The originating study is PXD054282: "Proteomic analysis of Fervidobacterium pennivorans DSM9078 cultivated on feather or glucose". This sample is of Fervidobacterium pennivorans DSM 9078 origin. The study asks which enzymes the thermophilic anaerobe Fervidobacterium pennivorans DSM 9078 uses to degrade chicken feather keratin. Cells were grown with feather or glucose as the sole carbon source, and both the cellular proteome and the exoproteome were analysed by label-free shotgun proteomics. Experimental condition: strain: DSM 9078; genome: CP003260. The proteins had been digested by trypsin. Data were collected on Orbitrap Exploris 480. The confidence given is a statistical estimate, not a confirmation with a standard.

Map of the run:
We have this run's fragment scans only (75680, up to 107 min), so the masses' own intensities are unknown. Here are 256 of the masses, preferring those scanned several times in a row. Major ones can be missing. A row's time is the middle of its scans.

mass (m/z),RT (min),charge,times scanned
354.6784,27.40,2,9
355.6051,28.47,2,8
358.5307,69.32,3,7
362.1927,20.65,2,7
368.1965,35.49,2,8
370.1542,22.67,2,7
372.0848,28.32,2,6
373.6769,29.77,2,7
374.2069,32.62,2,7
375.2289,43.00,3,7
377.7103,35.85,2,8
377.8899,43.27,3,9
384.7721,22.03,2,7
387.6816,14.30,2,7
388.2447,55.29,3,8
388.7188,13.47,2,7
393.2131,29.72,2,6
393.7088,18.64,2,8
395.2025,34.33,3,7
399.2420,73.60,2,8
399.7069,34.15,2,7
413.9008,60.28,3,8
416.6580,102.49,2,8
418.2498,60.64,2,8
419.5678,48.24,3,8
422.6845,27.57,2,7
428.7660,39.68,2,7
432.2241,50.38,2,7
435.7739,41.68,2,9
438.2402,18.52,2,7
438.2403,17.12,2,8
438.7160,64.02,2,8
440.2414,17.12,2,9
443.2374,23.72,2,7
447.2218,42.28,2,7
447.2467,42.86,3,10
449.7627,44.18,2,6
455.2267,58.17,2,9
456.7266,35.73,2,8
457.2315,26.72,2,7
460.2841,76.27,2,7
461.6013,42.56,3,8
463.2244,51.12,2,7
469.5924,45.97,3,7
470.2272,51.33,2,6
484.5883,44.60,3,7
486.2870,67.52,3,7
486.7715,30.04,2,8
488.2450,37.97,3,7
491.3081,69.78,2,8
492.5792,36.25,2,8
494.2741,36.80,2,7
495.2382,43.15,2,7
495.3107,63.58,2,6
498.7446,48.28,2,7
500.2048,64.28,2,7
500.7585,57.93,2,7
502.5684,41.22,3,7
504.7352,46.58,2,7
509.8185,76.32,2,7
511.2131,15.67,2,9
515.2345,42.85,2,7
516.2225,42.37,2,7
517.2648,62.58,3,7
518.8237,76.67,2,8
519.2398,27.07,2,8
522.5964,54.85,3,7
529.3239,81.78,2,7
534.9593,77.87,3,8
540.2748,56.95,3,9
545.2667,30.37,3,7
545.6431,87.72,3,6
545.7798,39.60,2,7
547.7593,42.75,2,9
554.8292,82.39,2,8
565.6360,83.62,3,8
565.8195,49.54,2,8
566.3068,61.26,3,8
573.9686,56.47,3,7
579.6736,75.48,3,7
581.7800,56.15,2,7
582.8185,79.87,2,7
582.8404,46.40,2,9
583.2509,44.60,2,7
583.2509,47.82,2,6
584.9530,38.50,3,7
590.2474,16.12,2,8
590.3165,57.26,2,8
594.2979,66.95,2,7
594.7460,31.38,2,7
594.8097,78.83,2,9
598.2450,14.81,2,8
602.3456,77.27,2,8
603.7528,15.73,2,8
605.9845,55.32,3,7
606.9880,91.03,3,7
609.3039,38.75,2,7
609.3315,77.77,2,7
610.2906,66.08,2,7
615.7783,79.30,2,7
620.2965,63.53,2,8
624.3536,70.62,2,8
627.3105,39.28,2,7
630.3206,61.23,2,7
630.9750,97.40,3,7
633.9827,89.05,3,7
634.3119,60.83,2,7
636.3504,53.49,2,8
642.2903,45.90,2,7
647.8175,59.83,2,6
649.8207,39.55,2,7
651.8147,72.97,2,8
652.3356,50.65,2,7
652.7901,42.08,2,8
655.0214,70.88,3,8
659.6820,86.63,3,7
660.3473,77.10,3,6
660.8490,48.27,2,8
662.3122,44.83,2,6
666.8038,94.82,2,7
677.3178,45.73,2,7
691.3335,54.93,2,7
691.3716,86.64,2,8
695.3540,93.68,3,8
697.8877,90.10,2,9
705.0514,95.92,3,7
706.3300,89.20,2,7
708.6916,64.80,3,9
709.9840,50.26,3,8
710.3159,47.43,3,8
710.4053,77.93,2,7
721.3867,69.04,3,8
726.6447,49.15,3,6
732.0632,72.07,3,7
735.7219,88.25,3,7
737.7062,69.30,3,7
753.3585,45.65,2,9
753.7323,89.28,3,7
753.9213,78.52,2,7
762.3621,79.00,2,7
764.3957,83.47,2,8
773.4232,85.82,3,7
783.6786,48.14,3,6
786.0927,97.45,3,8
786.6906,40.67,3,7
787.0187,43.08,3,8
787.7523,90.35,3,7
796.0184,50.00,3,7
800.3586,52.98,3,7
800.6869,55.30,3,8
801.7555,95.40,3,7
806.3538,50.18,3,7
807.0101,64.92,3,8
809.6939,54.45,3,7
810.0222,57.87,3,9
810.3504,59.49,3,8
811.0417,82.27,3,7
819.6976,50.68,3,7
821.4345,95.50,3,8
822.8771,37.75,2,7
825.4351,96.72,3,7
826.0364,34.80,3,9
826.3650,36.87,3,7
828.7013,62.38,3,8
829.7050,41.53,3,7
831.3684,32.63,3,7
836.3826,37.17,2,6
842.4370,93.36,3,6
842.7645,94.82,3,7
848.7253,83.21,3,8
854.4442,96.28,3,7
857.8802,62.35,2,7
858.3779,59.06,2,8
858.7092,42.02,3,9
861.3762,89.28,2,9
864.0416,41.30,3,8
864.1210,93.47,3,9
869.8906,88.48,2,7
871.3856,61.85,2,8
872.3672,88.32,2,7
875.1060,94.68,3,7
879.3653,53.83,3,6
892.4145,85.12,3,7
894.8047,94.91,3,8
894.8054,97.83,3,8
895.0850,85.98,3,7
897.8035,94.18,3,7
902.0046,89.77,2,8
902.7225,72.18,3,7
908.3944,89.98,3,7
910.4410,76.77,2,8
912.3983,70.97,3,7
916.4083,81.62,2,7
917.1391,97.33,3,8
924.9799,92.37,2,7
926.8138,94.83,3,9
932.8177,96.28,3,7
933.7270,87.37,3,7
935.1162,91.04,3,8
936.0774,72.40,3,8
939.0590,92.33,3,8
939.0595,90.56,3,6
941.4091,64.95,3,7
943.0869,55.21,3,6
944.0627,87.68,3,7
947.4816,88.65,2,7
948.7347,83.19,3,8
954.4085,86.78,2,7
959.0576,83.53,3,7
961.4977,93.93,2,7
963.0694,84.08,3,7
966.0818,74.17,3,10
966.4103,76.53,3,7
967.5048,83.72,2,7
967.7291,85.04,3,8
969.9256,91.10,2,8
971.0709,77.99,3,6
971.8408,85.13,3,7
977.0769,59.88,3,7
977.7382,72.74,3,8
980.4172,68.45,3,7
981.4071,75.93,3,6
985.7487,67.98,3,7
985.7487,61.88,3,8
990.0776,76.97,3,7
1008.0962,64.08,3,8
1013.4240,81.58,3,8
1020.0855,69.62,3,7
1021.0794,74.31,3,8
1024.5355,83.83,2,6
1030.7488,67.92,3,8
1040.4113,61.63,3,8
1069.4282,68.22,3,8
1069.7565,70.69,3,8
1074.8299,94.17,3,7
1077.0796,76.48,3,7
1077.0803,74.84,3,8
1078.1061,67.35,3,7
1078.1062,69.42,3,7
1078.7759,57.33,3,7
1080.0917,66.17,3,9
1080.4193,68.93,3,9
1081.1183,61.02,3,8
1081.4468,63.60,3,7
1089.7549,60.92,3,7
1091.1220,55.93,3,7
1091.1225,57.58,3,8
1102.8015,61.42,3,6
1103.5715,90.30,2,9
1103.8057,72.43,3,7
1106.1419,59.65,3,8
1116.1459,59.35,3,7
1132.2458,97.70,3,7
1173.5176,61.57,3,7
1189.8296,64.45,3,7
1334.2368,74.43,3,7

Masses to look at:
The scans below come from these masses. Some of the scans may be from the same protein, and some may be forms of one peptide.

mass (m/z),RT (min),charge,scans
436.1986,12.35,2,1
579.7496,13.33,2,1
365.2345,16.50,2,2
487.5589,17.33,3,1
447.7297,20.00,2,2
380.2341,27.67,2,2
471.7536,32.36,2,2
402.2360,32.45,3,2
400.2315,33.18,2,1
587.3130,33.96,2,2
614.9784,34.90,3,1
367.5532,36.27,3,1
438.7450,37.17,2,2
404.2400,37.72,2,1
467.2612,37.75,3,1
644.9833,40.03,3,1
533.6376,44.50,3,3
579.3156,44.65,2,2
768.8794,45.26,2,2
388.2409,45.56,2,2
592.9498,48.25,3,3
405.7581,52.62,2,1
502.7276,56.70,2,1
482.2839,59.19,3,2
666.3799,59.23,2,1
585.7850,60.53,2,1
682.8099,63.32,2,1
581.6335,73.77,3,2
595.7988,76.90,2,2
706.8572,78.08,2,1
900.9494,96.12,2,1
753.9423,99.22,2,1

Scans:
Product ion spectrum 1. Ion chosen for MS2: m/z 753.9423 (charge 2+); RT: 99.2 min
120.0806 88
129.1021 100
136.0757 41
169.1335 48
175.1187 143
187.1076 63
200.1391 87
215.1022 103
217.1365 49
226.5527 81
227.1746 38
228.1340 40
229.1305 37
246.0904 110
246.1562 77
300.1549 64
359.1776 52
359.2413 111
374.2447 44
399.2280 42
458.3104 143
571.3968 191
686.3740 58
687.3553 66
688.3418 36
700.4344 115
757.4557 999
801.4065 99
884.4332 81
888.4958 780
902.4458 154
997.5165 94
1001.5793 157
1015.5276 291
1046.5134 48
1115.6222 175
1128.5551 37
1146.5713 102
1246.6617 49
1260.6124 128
Peptide candidates:
1. LGTVLSLVTESIFK (toss-up)
Interpreted peaks: 129.10 y1-H2O; 120.08 F immonium

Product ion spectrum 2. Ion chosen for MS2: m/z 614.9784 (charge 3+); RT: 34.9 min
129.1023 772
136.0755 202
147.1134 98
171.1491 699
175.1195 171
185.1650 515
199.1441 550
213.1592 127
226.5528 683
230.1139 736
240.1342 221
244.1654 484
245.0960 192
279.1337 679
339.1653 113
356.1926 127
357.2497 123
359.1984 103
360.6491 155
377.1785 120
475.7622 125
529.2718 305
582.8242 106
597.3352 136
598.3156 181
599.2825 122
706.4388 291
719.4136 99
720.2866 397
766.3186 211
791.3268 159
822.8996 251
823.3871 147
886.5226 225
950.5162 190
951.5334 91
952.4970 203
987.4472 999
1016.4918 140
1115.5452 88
Peptide candidates:
1. VVIADTEKPVAPC[+57.0215]GAC[+57.0215]R (very likely)
Interpreted peaks: 175.12 y1 +R; 720.29 y6; 360.65 y6^2+; 791.33 y7 +A; 987.45 y9 +PV; 1115.55 y10 +K; 822.90 y15^2+; 199.14 b2 +VV; 171.15 a2

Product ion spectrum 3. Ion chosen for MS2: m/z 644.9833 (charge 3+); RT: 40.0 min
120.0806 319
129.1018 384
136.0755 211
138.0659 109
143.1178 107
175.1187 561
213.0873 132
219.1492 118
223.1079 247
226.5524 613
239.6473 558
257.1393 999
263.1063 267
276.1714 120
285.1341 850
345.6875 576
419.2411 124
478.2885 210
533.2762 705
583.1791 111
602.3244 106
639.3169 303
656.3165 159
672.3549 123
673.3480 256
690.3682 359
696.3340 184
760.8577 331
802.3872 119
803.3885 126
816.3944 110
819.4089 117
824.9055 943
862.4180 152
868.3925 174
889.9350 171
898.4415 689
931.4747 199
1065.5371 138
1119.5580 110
Peptide candidates:
1. HFKENPDFVEPDFRR (near certain)
Interpreted peaks: 175.12 y1 +R; 478.29 y3 +FR; 239.65 y3^2+; 690.37 y5 +PD; 345.69 y5^2+; 819.41 y6 +E; 1065.54 y8 +FV; 533.28 y8^2+; 639.32 y10^2+ +PD; 696.33 y11^2+ +N; 760.86 y12^2+ +E; 824.91 y13^2+ +K; 898.44 y14^2+ +F; 285.13 b2 +HF; 656.32 b5 +KEN; 868.39 b7 +PD; 672.35 y5-H2O; 802.39 y6-NH3; 816.39 y13-NH3^2+; 889.94 y14-NH3^2+; 257.14 a2; 213.09 int. PD; 276.17 int. FK; 120.08 F immonium

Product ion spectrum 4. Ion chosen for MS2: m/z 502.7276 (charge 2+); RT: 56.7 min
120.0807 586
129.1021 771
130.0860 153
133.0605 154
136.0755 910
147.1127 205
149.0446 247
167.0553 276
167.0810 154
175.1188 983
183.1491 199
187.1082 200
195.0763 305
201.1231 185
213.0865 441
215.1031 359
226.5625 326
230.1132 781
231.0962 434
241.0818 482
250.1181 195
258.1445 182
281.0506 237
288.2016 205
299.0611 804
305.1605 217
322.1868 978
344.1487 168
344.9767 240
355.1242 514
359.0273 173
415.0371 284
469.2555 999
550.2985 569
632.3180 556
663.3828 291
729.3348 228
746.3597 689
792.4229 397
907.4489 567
Peptide candidates:
1. EENYFFR (near certain)
Interpreted peaks: 175.12 y1 +R; 322.19 y2 +F; 469.26 y3 +F; 632.32 y4 +Y; 746.36 y5 +N; 305.16 y2-NH3; 729.33 y5-NH3; 241.08 b2-H2O; 355.12 b3-H2O; 231.10 a2; 120.08 F immonium; 136.08 Y immonium

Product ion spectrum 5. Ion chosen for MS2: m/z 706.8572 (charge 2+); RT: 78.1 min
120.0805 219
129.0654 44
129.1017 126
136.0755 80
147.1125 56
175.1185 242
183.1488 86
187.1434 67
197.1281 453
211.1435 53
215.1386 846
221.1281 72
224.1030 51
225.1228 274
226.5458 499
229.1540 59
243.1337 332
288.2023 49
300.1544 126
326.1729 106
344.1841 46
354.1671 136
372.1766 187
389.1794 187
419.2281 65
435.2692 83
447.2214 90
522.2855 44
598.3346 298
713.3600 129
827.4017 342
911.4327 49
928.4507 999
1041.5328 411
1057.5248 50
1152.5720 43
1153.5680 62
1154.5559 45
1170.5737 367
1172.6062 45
Peptide candidates:
1. ELEITNDYFIR (near certain)
Interpreted peaks: 175.12 y1 +R; 288.20 y2 +I; 435.27 y3 +F; 598.33 y4 +Y; 713.36 y5 +D; 827.40 y6 +N; 928.45 y7 +T; 1041.53 y8 +I; 1170.57 y9 +E; 243.13 b2 +EL; 372.18 b3 +E; 1152.57 y9-H2O; 225.12 b2-H2O; 354.17 b3-H2O; 215.14 a2; 344.18 a3; 120.08 F immonium; 136.08 Y immonium

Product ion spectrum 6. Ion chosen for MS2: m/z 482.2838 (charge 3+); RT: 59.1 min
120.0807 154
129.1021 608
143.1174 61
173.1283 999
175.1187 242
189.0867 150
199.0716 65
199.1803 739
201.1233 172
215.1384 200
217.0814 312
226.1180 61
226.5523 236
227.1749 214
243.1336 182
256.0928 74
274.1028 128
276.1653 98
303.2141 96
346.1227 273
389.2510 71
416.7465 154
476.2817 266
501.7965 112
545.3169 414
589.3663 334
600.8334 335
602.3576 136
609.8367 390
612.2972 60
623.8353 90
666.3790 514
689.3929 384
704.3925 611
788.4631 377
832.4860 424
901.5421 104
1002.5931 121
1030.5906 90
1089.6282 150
Peptide candidates:
1. ILESGLKDLSITR (near certain)
Interpreted peaks: 175.12 y1 +R; 276.17 y2 +T; 389.25 y3 +I; 476.28 y4 +S; 589.37 y5 +L; 704.39 y6 +D; 832.49 y7 +K; 416.75 y7^2+; 1002.59 y9 +GL; 501.80 y9^2+; 1089.63 y10 +S; 545.32 y10^2+; 609.84 y11^2+ +E; 666.38 y12^2+ +L; 227.17 b2 +IL; 600.83 y11-H2O^2+; 199.18 a2; 189.09 int. ES-CO; 199.07 int. ES-H2O; 215.14 int. IT; 217.08 int. ES; 243.13 int. LE; 256.09 int. ESG-H2O; 274.10 int. ESG
Another precursor seems to contribute: SISEEIVSGIEKR/3 at m/z 482.93, with 201.12 b2; 303.21 y2; 602.36 y5; 689.39 y6; 788.46 y7; 901.54 y8; 1030.59 y9

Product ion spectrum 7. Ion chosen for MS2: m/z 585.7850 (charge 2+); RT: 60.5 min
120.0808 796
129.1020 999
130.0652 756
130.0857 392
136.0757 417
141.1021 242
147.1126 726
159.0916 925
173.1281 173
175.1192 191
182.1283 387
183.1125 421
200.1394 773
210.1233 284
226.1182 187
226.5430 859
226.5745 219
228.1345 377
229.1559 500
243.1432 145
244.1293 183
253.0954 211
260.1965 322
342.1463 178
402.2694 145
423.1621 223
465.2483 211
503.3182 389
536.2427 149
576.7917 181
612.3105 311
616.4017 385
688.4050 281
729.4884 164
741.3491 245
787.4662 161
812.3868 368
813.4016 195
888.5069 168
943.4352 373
Peptide candidates:
1. QVMAEFGNFK (near certain)
Interpreted peaks: 147.11 y1 +K; 465.25 y4 +GNF; 612.31 y5 +F; 741.35 y6 +E; 812.39 y7 +A; 943.44 y8 +M; 228.13 b2 +QV; 129.10 y1-H2O; 130.09 y1-NH3; 210.12 b2-H2O; 342.15 b3-NH3; 200.14 a2; 120.08 F immonium

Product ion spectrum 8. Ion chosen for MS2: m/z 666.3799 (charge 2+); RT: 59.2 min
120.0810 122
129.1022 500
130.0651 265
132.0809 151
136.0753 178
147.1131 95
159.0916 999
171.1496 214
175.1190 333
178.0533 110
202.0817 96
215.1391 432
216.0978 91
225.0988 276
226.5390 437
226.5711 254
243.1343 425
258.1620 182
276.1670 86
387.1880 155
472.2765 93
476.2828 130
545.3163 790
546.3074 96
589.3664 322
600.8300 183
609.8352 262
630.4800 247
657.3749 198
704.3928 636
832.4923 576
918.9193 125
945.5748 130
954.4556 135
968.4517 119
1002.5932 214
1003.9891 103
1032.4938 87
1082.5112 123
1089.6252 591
Compared with scan 6, this peptide measures about 113.08 Da lighter. The peaks in common include that scan's y4, y5, y6, y7, y9, y10, y10^2+ and y11^2+.
Peptide candidates:
1. LESGLKDLSITR (near certain)
Interpreted peaks: 175.12 y1 +R; 276.17 y2 +T; 476.28 y4 +SI; 589.37 y5 +L; 704.39 y6 +D; 832.49 y7 +K; 945.57 y8 +L; 1002.59 y9 +G; 1089.63 y10 +S; 545.32 y10^2+; 609.84 y11^2+ +E; 243.13 b2 +LE; 387.19 b4 +SG; 600.83 y11-H2O^2+; 215.14 a2; 657.37 parent-H2O^2+

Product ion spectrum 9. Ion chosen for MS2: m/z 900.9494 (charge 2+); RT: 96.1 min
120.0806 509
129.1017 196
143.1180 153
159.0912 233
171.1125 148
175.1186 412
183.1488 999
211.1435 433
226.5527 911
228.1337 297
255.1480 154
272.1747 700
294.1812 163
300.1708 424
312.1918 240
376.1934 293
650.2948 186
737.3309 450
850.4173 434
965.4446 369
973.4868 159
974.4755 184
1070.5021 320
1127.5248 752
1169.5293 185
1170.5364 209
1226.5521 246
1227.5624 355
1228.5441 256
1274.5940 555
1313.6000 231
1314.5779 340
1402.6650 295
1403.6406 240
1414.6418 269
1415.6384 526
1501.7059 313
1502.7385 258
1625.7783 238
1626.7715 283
Peptide candidates:
1. WIVQFGPTNAWYYR (very likely)
Interpreted peaks: 175.12 y1 +R; 1070.50 y8; 1127.52 y9 +G; 1274.59 y10 +F; 300.17 b2 +WI; 1626.77 b13; 272.17 a2; 120.08 F immonium; 159.09 W immonium

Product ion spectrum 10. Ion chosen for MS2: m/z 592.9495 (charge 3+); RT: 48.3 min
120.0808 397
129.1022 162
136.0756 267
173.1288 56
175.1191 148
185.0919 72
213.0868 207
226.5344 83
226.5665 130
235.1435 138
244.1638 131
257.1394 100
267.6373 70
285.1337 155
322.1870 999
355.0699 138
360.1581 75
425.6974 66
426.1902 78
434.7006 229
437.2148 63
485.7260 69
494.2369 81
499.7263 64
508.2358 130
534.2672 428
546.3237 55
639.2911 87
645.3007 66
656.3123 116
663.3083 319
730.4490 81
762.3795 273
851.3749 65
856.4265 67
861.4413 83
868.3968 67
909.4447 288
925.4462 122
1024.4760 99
Against scan 3, the neutral mass is about 156.10 Da lighter. Shared peaks include scan 3's b2, b5, b7 and y1. Moved by the same mass, divided by the ion's charge: that scan's y3 to 322.19 (y2 here), y5 to 534.27 (y4 here), y5^2+ to 267.64 (y4^2+ here), y6 to 663.31 (y5 here), y8 to 909.44 (y7 here).
Peptide candidates:
1. HFKENPDFVEPDFR (near certain)
Interpreted peaks: 175.12 y1 +R; 322.19 y2 +F; 437.21 y3 +D; 534.27 y4 +P; 267.64 y4^2+; 663.31 y5 +E; 762.38 y6 +V; 909.44 y7 +F; 1024.48 y8 +D; 285.13 b2 +HF; 656.31 b5 +KEN; 868.40 b7 +PD; 434.70 b7^2+; 508.24 b8^2+ +F; 645.30 y5-H2O; 639.29 b5-NH3; 851.37 b7-NH3; 425.70 b7-H2O^2+; 426.19 b7-NH3^2+; 499.73 b8-NH3^2+; 257.14 a2; 185.09 int. PD-CO; 213.09 int. PD; 360.16 int. PDF; 120.08 F immonium

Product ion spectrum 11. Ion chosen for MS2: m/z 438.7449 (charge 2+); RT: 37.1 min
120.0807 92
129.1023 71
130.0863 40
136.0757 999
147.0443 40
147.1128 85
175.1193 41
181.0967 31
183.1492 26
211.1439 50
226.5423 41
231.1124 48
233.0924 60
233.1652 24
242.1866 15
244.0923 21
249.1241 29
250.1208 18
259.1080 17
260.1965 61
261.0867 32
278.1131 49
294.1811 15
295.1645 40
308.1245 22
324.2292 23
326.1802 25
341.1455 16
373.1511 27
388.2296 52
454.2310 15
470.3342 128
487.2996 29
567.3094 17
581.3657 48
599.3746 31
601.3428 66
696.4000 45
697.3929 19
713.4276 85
Peptide candidates:
1. YNEPLLK (near certain)
Interpreted peaks: 147.11 y1 +K; 260.20 y2 +L; 470.33 y4 +PL; 599.37 y5 +E; 278.11 b2 +YN; 129.10 y1-H2O; 130.09 y1-NH3; 242.19 y2-H2O; 581.37 y5-H2O; 261.09 b2-NH3; 250.12 a2; 183.15 int. PL-CO; 211.14 int. PL; 244.09 int. NE; 324.23 int. PLL; 341.15 int. NEP; 454.23 int. NEPL; 136.08 Y immonium

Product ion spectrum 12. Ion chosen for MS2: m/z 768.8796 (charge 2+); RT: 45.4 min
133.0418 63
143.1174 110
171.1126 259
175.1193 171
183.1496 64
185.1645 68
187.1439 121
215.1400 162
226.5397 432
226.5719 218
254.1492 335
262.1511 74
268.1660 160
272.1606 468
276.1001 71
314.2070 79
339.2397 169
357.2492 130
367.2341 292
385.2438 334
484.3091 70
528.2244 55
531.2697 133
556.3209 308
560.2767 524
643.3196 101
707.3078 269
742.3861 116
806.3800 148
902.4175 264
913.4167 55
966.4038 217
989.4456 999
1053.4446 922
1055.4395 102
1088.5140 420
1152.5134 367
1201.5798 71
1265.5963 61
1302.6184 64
Peptide candidates:
1. VATLVSC[+57.0215]VM[+15.9949]PNSSR (near certain)
Interpreted peaks: 175.12 y1 +R; 262.15 y2 +S; 560.28 y5 +PNS; 707.31 y6 +M[+15.9949]; 806.38 y7 +V; 966.40 y8 +C[+57.0215]; 1053.44 y9 +S; 1152.51 y10 +V; 1265.60 y11 +L; 171.11 b2 +VA; 272.16 b3 +T; 385.24 b4 +L; 484.31 b5 +V; 643.32 y6-CH4SO; 742.39 y7-CH4SO; 902.42 y8-CH4SO; 989.45 y9-CH4SO; 1088.51 y10-CH4SO; 254.15 b3-H2O; 367.23 b4-H2O; 143.12 a2; 357.25 a4; 187.14 int. TL-CO; 215.14 int. TL; 314.21 int. TLV; 133.04 C(cam) immonium

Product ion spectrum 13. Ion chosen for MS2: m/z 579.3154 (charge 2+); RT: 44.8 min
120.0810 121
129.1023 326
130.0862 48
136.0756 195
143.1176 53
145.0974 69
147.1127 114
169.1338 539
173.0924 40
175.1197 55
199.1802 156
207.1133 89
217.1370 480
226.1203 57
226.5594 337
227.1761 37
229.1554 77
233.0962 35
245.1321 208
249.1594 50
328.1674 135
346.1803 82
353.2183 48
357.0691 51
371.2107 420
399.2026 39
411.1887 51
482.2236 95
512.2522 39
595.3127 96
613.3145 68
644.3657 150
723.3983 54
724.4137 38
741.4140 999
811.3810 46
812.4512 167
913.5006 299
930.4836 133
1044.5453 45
Peptide candidates:
1. LMTAPPSEALK (near certain)
Interpreted peaks: 147.11 y1 +K; 644.37 y6; 741.41 y7 +P; 371.21 y7^2+; 812.45 y8 +A; 913.50 y9 +T; 1044.55 y10 +M; 245.13 b2 +LM; 346.18 b3 +T; 129.10 y1-H2O; 130.09 y1-NH3; 723.40 y7-H2O; 328.17 b3-H2O; 399.20 b4-H2O; 217.14 a2; 145.10 int. TA-CO; 173.09 int. TA; 233.10 int. MT; 411.19 int. PPSE; 482.22 int. PPSEA; 595.31 int. PPSEAL

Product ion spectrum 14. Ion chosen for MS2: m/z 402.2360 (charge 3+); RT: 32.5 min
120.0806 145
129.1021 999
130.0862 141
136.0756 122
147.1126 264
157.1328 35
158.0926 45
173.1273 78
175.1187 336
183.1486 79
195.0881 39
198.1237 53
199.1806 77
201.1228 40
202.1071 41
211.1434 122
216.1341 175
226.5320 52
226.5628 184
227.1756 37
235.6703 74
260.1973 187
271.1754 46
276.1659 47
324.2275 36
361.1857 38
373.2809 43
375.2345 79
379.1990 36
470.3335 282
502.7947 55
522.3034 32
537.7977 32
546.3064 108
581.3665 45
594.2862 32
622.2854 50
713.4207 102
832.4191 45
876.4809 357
Relative to scan 11, this peptide measures about 328.21 Da heavier. Shared peaks include scan 11's y1, y2 and y4.
Peptide candidates:
1. LSKYNEPLLK (near certain)
Interpreted peaks: 147.11 y1 +K; 260.20 y2 +L; 373.28 y3 +L; 470.33 y4 +P; 235.67 y4^2+; 713.42 y6 +NE; 876.48 y7 +Y; 502.79 y8^2+ +K; 546.31 y9^2+ +S; 201.12 b2 +LS; 832.42 b7; 129.10 y1-H2O; 130.09 y1-NH3; 581.37 y5-H2O; 537.80 y9-NH3^2+; 173.13 a2; 183.15 int. PL-CO; 198.12 int. SK-H2O; 199.18 int. LL-CO; 211.14 int. PL; 216.13 int. SK; 227.18 int. LL; 324.23 int. PLL; 361.19 int. SKY-H2O; 379.20 int. SKY; 136.08 Y immonium

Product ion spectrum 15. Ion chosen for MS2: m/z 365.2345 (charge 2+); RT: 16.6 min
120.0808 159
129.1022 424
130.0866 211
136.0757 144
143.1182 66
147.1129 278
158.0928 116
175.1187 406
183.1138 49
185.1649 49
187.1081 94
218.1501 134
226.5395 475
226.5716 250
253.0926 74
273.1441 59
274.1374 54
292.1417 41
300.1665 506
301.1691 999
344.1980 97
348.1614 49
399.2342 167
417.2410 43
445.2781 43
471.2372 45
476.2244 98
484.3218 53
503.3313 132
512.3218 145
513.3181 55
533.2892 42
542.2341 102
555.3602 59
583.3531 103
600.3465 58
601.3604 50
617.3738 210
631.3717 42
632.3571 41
Peptide candidates:
1. KIAQAAK (very likely)
Interpreted peaks: 147.11 y1 +K; 218.15 y2 +A; 417.24 y4 +QA; 601.36 y6 +IA; 512.32 b5; 583.35 b6 +A; 129.10 y1-H2O; 130.09 y1-NH3; 399.23 y4-H2O; 484.32 a5; 555.36 a6

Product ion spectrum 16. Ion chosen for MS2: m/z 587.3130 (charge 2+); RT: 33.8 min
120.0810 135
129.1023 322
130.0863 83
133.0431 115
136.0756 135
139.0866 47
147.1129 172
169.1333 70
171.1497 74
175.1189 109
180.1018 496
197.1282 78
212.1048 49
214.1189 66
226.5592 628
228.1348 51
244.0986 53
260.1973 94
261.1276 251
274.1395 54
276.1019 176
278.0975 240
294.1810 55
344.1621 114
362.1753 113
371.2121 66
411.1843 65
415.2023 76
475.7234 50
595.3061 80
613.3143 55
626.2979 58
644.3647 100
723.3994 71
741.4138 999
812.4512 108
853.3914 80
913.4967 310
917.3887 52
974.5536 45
Against scan 13, the neutral mass is about 16.00 Da heavier. Shared peaks include scan 13's y1, y6, y7, y7^2+, y8 and y9. Shifted by that mass: scan 13's b2 to 261.13, b3 to 362.18.
Peptide candidates:
1. LM[+15.9949]TAPPSEALK (near certain)
Interpreted peaks: 147.11 y1 +K; 260.20 y2 +L; 644.36 y6; 741.41 y7 +P; 371.21 y7^2+; 812.45 y8 +A; 913.50 y9 +T; 261.13 b2 +LM[+15.9949]; 362.18 b3 +T; 129.10 y1-H2O; 130.09 y1-NH3; 723.40 y7-H2O; 197.13 b2-CH4SO; 344.16 b3-H2O; 415.20 b4-H2O; 595.31 int. PPSEAL

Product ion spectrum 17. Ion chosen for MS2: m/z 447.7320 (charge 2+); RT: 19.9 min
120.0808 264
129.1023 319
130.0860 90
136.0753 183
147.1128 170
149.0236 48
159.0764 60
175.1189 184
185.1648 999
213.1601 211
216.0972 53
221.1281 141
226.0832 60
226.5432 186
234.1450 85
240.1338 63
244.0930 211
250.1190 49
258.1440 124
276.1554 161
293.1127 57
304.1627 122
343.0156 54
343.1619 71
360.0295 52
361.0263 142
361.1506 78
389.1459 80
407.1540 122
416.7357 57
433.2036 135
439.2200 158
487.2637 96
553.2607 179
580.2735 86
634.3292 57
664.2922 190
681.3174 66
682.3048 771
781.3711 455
Peptide candidates:
1. LVENYEK (near certain)
Interpreted peaks: 147.11 y1 +K; 276.16 y2 +E; 439.22 y3 +Y; 553.26 y4 +N; 682.30 y5 +E; 781.37 y6 +V; 213.16 b2 +LV; 129.10 y1-H2O; 130.09 y1-NH3; 258.14 y2-H2O; 664.29 y5-H2O; 185.16 a2; 216.10 int. EN-CO; 226.08 int. EN-H2O; 244.09 int. EN; 293.11 int. YE; 343.16 int. VEN; 389.15 int. ENY-H2O; 407.15 int. ENY; 136.08 Y immonium

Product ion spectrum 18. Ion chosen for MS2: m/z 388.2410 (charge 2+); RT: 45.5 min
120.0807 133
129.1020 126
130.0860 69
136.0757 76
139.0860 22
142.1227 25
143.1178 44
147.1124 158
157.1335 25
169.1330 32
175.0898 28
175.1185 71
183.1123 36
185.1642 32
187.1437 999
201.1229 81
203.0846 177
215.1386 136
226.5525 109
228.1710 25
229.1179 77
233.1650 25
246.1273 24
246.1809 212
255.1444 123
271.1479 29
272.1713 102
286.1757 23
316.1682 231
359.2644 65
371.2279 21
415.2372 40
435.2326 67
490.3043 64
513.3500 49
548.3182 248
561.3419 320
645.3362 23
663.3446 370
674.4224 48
Peptide candidates:
1. TLAMIVK (near certain)
Interpreted peaks: 147.11 y1 +K; 246.18 y2 +V; 359.26 y3 +I; 490.30 y4 +M; 561.34 y5 +A; 674.42 y6 +L; 215.14 b2 +TL; 286.18 b3 +A; 129.10 y1-H2O; 130.09 y1-NH3; 228.17 y2-H2O; 187.14 a2; 175.09 int. AM-CO; 203.08 int. AM; 316.17 int. LAM; 415.24 int. AMIV

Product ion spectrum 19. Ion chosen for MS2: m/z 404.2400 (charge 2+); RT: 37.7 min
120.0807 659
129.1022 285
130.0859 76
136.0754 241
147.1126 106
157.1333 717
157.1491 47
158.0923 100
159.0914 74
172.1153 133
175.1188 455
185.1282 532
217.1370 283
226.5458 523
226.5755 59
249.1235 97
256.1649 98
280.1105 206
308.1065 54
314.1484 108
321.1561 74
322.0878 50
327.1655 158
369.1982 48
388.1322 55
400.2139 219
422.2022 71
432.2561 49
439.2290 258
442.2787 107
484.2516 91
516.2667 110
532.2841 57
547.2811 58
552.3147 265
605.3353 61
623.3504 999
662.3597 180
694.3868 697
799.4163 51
Peptide candidates:
1. LAALTYR (near certain)
Interpreted peaks: 175.12 y1 +R; 439.23 y3 +TY; 552.31 y4 +L; 623.35 y5 +A; 694.39 y6 +A; 185.13 b2 +LA; 256.16 b3 +A; 158.09 y1-NH3; 321.16 y2-NH3; 422.20 y3-NH3; 605.34 y5-H2O; 157.13 a2; 136.08 Y immonium

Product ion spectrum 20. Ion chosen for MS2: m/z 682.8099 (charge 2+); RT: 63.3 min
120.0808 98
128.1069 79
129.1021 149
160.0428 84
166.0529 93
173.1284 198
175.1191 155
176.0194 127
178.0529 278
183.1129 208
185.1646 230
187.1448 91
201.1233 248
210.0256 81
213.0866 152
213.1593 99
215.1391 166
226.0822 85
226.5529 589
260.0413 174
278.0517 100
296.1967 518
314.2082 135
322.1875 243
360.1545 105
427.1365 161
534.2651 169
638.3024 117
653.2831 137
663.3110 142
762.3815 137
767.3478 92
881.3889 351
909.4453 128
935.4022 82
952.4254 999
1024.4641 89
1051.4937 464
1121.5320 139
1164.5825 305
Compared with scan 10, this peptide measures about 412.22 Da lighter. Shared peaks include that scan's y1, y2, y4, y5, y6, y7 and y8.
Peptide candidates:
1. ENPDFVEPDFR (near certain)
Interpreted peaks: 175.12 y1 +R; 322.19 y2 +F; 534.27 y4 +PD; 663.31 y5 +E; 762.38 y6 +V; 909.45 y7 +F; 1024.46 y8 +D; 1121.53 y9 +P; 226.08 b2-H2O; 120.08 F immonium
Another precursor seems to contribute: VTLVANENYWR/2 at m/z 682.85, with 201.12 b2; 314.21 b3; 638.30 y4; 767.35 y5; 881.39 y6; 952.43 y7; 1051.49 y8; 1164.58 y9

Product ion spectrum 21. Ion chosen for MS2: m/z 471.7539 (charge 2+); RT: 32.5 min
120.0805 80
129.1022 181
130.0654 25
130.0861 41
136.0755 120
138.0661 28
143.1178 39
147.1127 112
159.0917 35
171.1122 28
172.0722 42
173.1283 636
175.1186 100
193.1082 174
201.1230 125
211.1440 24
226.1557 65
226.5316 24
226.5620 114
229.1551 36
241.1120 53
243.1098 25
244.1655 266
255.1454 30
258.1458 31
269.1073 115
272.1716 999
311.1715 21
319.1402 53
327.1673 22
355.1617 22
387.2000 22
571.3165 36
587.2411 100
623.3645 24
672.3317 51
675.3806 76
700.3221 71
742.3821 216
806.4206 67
Peptide candidates:
1. SLGNAIDPR (near certain)
Interpreted peaks: 175.12 y1 +R; 272.17 y2 +P; 387.20 y3 +D; 571.32 y5 +AI; 742.38 y7 +GN; 201.12 b2 +SL; 258.15 b3 +G; 255.15 y2-NH3; 355.16 b4-NH3; 173.13 a2; 143.12 int. LG-CO; 171.11 int. LG; 172.07 int. GN; 243.11 int. GNA
Another precursor seems to contribute: HMFGNLPK/2 at m/z 472.24, with 147.11 y1; 244.17 y2; 269.11 b2; 587.24 b5; 675.38 y6; 700.32 b6; 806.42 y7

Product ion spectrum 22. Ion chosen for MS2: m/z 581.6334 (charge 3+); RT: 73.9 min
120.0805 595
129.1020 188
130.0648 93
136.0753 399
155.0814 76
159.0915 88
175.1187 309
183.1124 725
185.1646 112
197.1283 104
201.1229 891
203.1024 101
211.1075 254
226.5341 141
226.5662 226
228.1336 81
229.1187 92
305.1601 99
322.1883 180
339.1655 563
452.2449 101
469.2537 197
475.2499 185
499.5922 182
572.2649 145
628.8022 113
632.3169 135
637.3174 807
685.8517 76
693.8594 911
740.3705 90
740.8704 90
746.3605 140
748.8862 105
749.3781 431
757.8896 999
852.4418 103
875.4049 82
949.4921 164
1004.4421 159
Relative to scan 4, this peptide measures about 738.44 Da heavier. The peaks in common include scan 4's y1, y2, y3, y4 and y5.
Peptide candidates:
1. EVQLIREENYFFR (near certain)
Interpreted peaks: 175.12 y1 +R; 322.19 y2 +F; 469.25 y3 +F; 632.32 y4 +Y; 746.36 y5 +N; 875.40 y6 +E; 1004.44 y7 +E; 637.32 y9^2+ +IR; 693.86 y10^2+ +L; 757.89 y11^2+ +Q; 229.12 b2 +EV; 305.16 y2-NH3; 572.26 y8-NH3^2+; 628.80 y9-NH3^2+; 748.89 y11-H2O^2+; 749.38 y11-NH3^2+; 211.11 b2-H2O; 339.17 b3-H2O; 452.24 b4-H2O; 201.12 a2; 228.13 int. VQ; 120.08 F immonium; 136.08 Y immonium

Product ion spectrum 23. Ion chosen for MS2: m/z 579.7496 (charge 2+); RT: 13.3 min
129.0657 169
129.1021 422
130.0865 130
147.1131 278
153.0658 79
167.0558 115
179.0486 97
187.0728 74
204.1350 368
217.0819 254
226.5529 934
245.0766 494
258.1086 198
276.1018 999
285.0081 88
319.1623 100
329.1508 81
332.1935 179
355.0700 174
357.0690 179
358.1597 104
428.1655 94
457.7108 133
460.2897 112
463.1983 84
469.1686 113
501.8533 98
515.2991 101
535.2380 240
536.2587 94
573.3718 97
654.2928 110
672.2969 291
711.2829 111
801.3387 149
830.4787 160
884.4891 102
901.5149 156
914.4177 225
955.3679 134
Peptide candidates:
1. DELEHSEDGK (near certain)
Interpreted peaks: 147.11 y1 +K; 204.14 y2 +G; 319.16 y3 +D; 535.24 y5 +SE; 672.30 y6 +H; 801.34 y7 +E; 914.42 y8 +L; 457.71 y8^2+; 245.08 b2 +DE; 358.16 b3 +L; 955.37 b8; 129.10 y1-H2O; 130.09 y1-NH3; 654.29 y6-H2O; 217.08 a2; 469.17 int. HSED

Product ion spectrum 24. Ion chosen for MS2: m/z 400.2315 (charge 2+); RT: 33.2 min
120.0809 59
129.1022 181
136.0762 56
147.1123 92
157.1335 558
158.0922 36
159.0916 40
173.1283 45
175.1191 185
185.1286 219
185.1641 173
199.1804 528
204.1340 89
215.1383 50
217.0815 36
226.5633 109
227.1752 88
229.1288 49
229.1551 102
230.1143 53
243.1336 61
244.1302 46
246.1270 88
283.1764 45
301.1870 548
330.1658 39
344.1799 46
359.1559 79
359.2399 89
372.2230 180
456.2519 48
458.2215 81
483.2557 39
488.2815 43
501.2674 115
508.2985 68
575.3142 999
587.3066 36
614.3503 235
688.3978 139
Peptide candidates:
1. IVDKDPL (toss-up)
Interpreted peaks: 229.16 y2 +PL; 344.18 y3 +D; 587.31 y5 +DK; 185.16 a2

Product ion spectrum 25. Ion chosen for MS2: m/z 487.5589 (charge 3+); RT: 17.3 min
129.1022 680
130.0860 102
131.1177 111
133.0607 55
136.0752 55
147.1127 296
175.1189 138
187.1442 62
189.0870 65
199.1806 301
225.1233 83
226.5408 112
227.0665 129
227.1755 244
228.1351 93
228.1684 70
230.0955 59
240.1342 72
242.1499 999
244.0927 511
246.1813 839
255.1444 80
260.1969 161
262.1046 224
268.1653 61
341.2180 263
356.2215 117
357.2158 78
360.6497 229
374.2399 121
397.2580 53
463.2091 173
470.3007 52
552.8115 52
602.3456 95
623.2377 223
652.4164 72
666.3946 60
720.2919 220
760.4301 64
Compared with scan 2, this peptide measures about 382.26 Da lighter. The peaks in common include that scan's y1, y6 and y6^2+.
Peptide candidates:
1. DTEKPVAPC[+57.0215]GAC[+57.0215]R (very likely)
Interpreted peaks: 175.12 y1 +R; 463.21 y4 +GAC[+57.0215]; 623.24 y5 +C[+57.0215]; 720.29 y6 +P; 360.65 y6^2+; 189.09 a2

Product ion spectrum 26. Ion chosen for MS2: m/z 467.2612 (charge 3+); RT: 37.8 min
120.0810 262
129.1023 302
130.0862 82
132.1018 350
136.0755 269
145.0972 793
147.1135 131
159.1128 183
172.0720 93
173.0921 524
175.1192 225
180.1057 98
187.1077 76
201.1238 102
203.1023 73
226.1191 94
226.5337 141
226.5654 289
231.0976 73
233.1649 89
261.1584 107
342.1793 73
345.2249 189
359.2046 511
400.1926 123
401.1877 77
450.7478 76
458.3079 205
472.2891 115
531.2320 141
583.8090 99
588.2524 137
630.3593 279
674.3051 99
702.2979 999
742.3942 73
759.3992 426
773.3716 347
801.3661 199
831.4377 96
Peptide candidates:
1. SVHKEFSLIPSR (very likely)
Interpreted peaks: 175.12 y1 +R; 359.20 y3 +PS; 180.11 y3^2+; 472.29 y4 +I; 187.11 b2 +SV; 342.18 y3-NH3; 159.11 a2; 120.08 F immonium

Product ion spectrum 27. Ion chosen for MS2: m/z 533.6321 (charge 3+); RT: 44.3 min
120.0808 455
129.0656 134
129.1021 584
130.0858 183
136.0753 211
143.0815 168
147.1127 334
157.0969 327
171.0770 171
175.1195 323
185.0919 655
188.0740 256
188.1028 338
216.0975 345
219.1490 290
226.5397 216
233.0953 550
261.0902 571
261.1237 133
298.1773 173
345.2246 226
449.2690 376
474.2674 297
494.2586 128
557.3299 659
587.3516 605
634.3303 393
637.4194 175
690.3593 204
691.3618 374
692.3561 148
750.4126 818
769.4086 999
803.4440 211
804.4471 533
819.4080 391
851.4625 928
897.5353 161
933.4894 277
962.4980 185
Peptide candidates:
1. KIFAHGWLTVNGQK (toss-up)
2. WVYKLKFEGGLMK (long shot)
More than one sequence is compatible with the scan.
Interpreted peaks, taking the likeliest candidate: 147.11 y1 +K; 129.10 y1-H2O; 130.09 y1-NH3; 120.08 F immonium

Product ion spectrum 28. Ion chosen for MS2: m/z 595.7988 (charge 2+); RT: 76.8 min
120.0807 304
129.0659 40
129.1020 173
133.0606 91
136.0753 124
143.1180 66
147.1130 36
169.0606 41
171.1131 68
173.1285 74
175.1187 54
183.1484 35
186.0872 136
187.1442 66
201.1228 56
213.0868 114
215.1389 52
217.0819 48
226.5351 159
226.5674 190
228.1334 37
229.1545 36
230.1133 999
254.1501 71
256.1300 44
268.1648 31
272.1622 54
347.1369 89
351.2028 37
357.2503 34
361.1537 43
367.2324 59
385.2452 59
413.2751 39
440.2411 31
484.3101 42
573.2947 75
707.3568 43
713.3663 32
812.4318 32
Against scan 12, the neutral mass is about 346.16 Da lighter. The peaks in common include that scan's b2, b3, b4 and b5. Shifted by that mass: scan 12's y6 to 361.15 (y3 here).
Peptide candidates:
1. VATLVSC[+57.0215]VMPN (near certain)
Interpreted peaks: 133.06 y1 +N; 230.11 y2 +P; 361.15 y3 +M; 171.11 b2 +VA; 272.16 b3 +T; 385.25 b4 +L; 484.31 b5 +V; 213.09 y2-NH3; 254.15 b3-H2O; 367.23 b4-H2O; 713.37 b7-H2O; 812.43 b8-H2O; 143.12 a2; 357.25 a4; 187.14 int. TL-CO; 215.14 int. TL; 347.14 int. VSC[+57.0215]

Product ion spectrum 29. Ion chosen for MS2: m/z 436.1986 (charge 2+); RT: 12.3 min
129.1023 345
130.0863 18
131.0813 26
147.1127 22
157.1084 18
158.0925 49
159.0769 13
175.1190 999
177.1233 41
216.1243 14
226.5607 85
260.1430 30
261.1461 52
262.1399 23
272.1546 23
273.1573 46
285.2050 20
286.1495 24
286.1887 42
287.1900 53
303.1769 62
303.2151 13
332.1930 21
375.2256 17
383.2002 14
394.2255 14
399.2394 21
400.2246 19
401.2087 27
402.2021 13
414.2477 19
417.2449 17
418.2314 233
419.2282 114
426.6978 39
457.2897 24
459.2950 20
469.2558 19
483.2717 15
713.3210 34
Peptide candidates:
1. GTDEHGQK (likely)
Interpreted peaks: 147.11 y1 +K; 332.19 y3 +GQ; 469.26 y4 +H; 713.32 y6 +DE; 159.08 b2 +GT; 129.10 y1-H2O; 130.09 y1-NH3; 131.08 a2

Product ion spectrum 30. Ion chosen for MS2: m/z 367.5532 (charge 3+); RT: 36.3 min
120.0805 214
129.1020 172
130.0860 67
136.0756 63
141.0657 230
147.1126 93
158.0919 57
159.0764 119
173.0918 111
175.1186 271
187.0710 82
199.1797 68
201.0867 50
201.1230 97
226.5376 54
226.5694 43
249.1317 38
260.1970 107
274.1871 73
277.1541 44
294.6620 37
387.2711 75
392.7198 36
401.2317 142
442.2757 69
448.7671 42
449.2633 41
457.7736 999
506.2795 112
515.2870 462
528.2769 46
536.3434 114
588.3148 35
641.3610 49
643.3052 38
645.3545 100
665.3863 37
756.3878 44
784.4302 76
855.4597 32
Peptide candidates:
1. KHFLDTVLK (very likely)
Interpreted peaks: 147.11 y1 +K; 260.20 y2 +L; 129.10 y1-H2O; 130.09 y1-NH3; 249.13 b2-NH3; 120.08 F immonium

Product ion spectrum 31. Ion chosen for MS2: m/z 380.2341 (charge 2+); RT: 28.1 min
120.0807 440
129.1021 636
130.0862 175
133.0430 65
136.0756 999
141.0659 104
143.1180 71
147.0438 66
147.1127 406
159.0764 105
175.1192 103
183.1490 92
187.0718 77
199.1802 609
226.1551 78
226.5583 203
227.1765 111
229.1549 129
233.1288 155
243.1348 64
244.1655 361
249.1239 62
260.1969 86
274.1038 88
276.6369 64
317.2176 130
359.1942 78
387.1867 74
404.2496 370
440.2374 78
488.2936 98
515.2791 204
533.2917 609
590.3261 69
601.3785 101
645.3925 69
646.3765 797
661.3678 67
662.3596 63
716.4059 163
Against scan 6, the neutral mass is about 685.38 Da lighter. Recurring here: scan 6's b2. Shifted by that mass: scan 6's y7 to 147.11 (y1 here), y9 to 317.22 (y3 here), y10 to 404.25 (y4 here).
Peptide candidates:
1. ILESGLK (likely)
2. IIESGLK (long shot)
3. LLESGIK (long shot)
I/L variants: identical fragment masses.
Interpreted peaks, taking the likeliest candidate: 147.11 y1 +K; 260.20 y2 +L; 317.22 y3 +G; 404.25 y4 +S; 533.29 y5 +E; 646.38 y6 +L; 227.18 b2 +IL; 129.10 y1-H2O; 130.09 y1-NH3; 515.28 y5-H2O; 199.18 a2; 243.13 int. LE; 274.10 int. ESG; 387.19 int. LESG

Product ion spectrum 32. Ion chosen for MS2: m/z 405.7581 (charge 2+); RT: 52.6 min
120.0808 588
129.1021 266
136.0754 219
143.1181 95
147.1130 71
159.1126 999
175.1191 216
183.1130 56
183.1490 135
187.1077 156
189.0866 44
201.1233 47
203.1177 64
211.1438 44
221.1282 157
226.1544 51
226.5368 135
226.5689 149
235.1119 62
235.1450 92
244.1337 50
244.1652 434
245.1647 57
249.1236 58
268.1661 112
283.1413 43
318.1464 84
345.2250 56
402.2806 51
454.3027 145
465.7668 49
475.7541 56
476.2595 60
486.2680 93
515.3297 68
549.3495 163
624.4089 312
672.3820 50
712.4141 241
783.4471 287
Peptide candidates:
1. SVGLPLPK (near certain)
Interpreted peaks: 147.11 y1 +K; 244.17 y2 +P; 454.30 y4 +PL; 624.41 y6 +GL; 187.11 b2 +SV; 129.10 y1-H2O; 226.15 y2-H2O; 159.11 a2; 268.17 int. GLP

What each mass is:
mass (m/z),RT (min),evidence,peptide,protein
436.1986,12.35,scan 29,GTDEHGQK (uncertain),"metG, if the peptide is right"
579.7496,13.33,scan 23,DELEHSEDGK,metG
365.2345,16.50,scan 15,KIAQAAK,metG
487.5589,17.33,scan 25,DTEKPVAPC[+57.0215]GAC[+57.0215]R,Cytidine deaminase (H9UCI7)
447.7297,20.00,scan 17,LVENYEK,metG
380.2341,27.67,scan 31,ILESGLK (I or L uncertain),metG
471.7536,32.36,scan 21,SLGNAIDPR,metG
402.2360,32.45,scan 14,LSKYNEPLLK,metG
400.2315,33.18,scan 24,IVDKDPL (only a guess),"Tetratricopeptide repeat protein (H9UA47), if the peptide is right"
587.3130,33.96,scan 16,LM[+15.9949]TAPPSEALK,atpB
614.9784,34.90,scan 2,VVIADTEKPVAPC[+57.0215]GAC[+57.0215]R,Cytidine deaminase (H9UCI7)
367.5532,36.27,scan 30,KHFLDTVLK,Tetratricopeptide repeat protein (H9UA47)
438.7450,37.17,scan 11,YNEPLLK,metG
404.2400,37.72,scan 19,LAALTYR,Tetratricopeptide repeat protein (H9UA47)
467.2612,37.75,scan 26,SVHKEFSLIPSR,atpB
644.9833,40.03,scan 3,HFKENPDFVEPDFRR,metG
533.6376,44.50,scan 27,KIFAHGWLTVNGQK (uncertain),"metG, if the peptide is right"
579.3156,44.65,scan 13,LMTAPPSEALK,atpB
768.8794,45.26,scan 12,VATLVSC[+57.0215]VM[+15.9949]PNSSR,metG
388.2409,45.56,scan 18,TLAMIVK,metG
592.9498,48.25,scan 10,HFKENPDFVEPDFR,metG
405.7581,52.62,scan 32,SVGLPLPK,metG
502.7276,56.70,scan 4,EENYFFR,metG
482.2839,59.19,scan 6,ILESGLKDLSITR,metG
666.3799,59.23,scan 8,LESGLKDLSITR,metG
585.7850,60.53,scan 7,QVMAEFGNFK,Cytidine deaminase (H9UCI7)
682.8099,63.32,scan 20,ENPDFVEPDFR,metG
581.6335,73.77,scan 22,EVQLIREENYFFR,metG
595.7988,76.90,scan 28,VATLVSC[+57.0215]VMPN,metG
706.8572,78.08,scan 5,ELEITNDYFIR,metG
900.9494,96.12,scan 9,WIVQFGPTNAWYYR,atpB
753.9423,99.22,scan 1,LGTVLSLVTESIFK (uncertain),"metG, if the peptide is right"

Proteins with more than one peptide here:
- Scans 2, 7 and 25: 3 peptides of Cytidine deaminase (Ferpe_1129, H9UCI7). These scans cover residues 74-100 of its 135 residues.
- Scans 3, 4, 5, 6, 8, 10, 11, 12, 14, 15, 17, 18, 20, 21, 22, 23, 28, 31 and 32: 19 peptides of Methionine--tRNA ligase (metG, H9UC66). These scans cover residues 54-60, 83-93, 136-145, 154-191, 197-209, 278-285, 303-311, 362-368, 387-393 and 456-469 of its 653 residues. Scans 1, 27 and 29 may belong here too.
- Scans 9, 13, 16 and 26: 3 peptides of ATP synthase subunit a (atpB, H9UB91). These scans cover residues 31-41, 47-60 and 82-93 of its 290 residues.
- Scans 19 and 30: 2 peptides of Tetratricopeptide repeat protein (Ferpe_0241, H9UA47). These scans cover residues 162-170 and 284-290 of its 332 residues. Scan 24 may belong here too.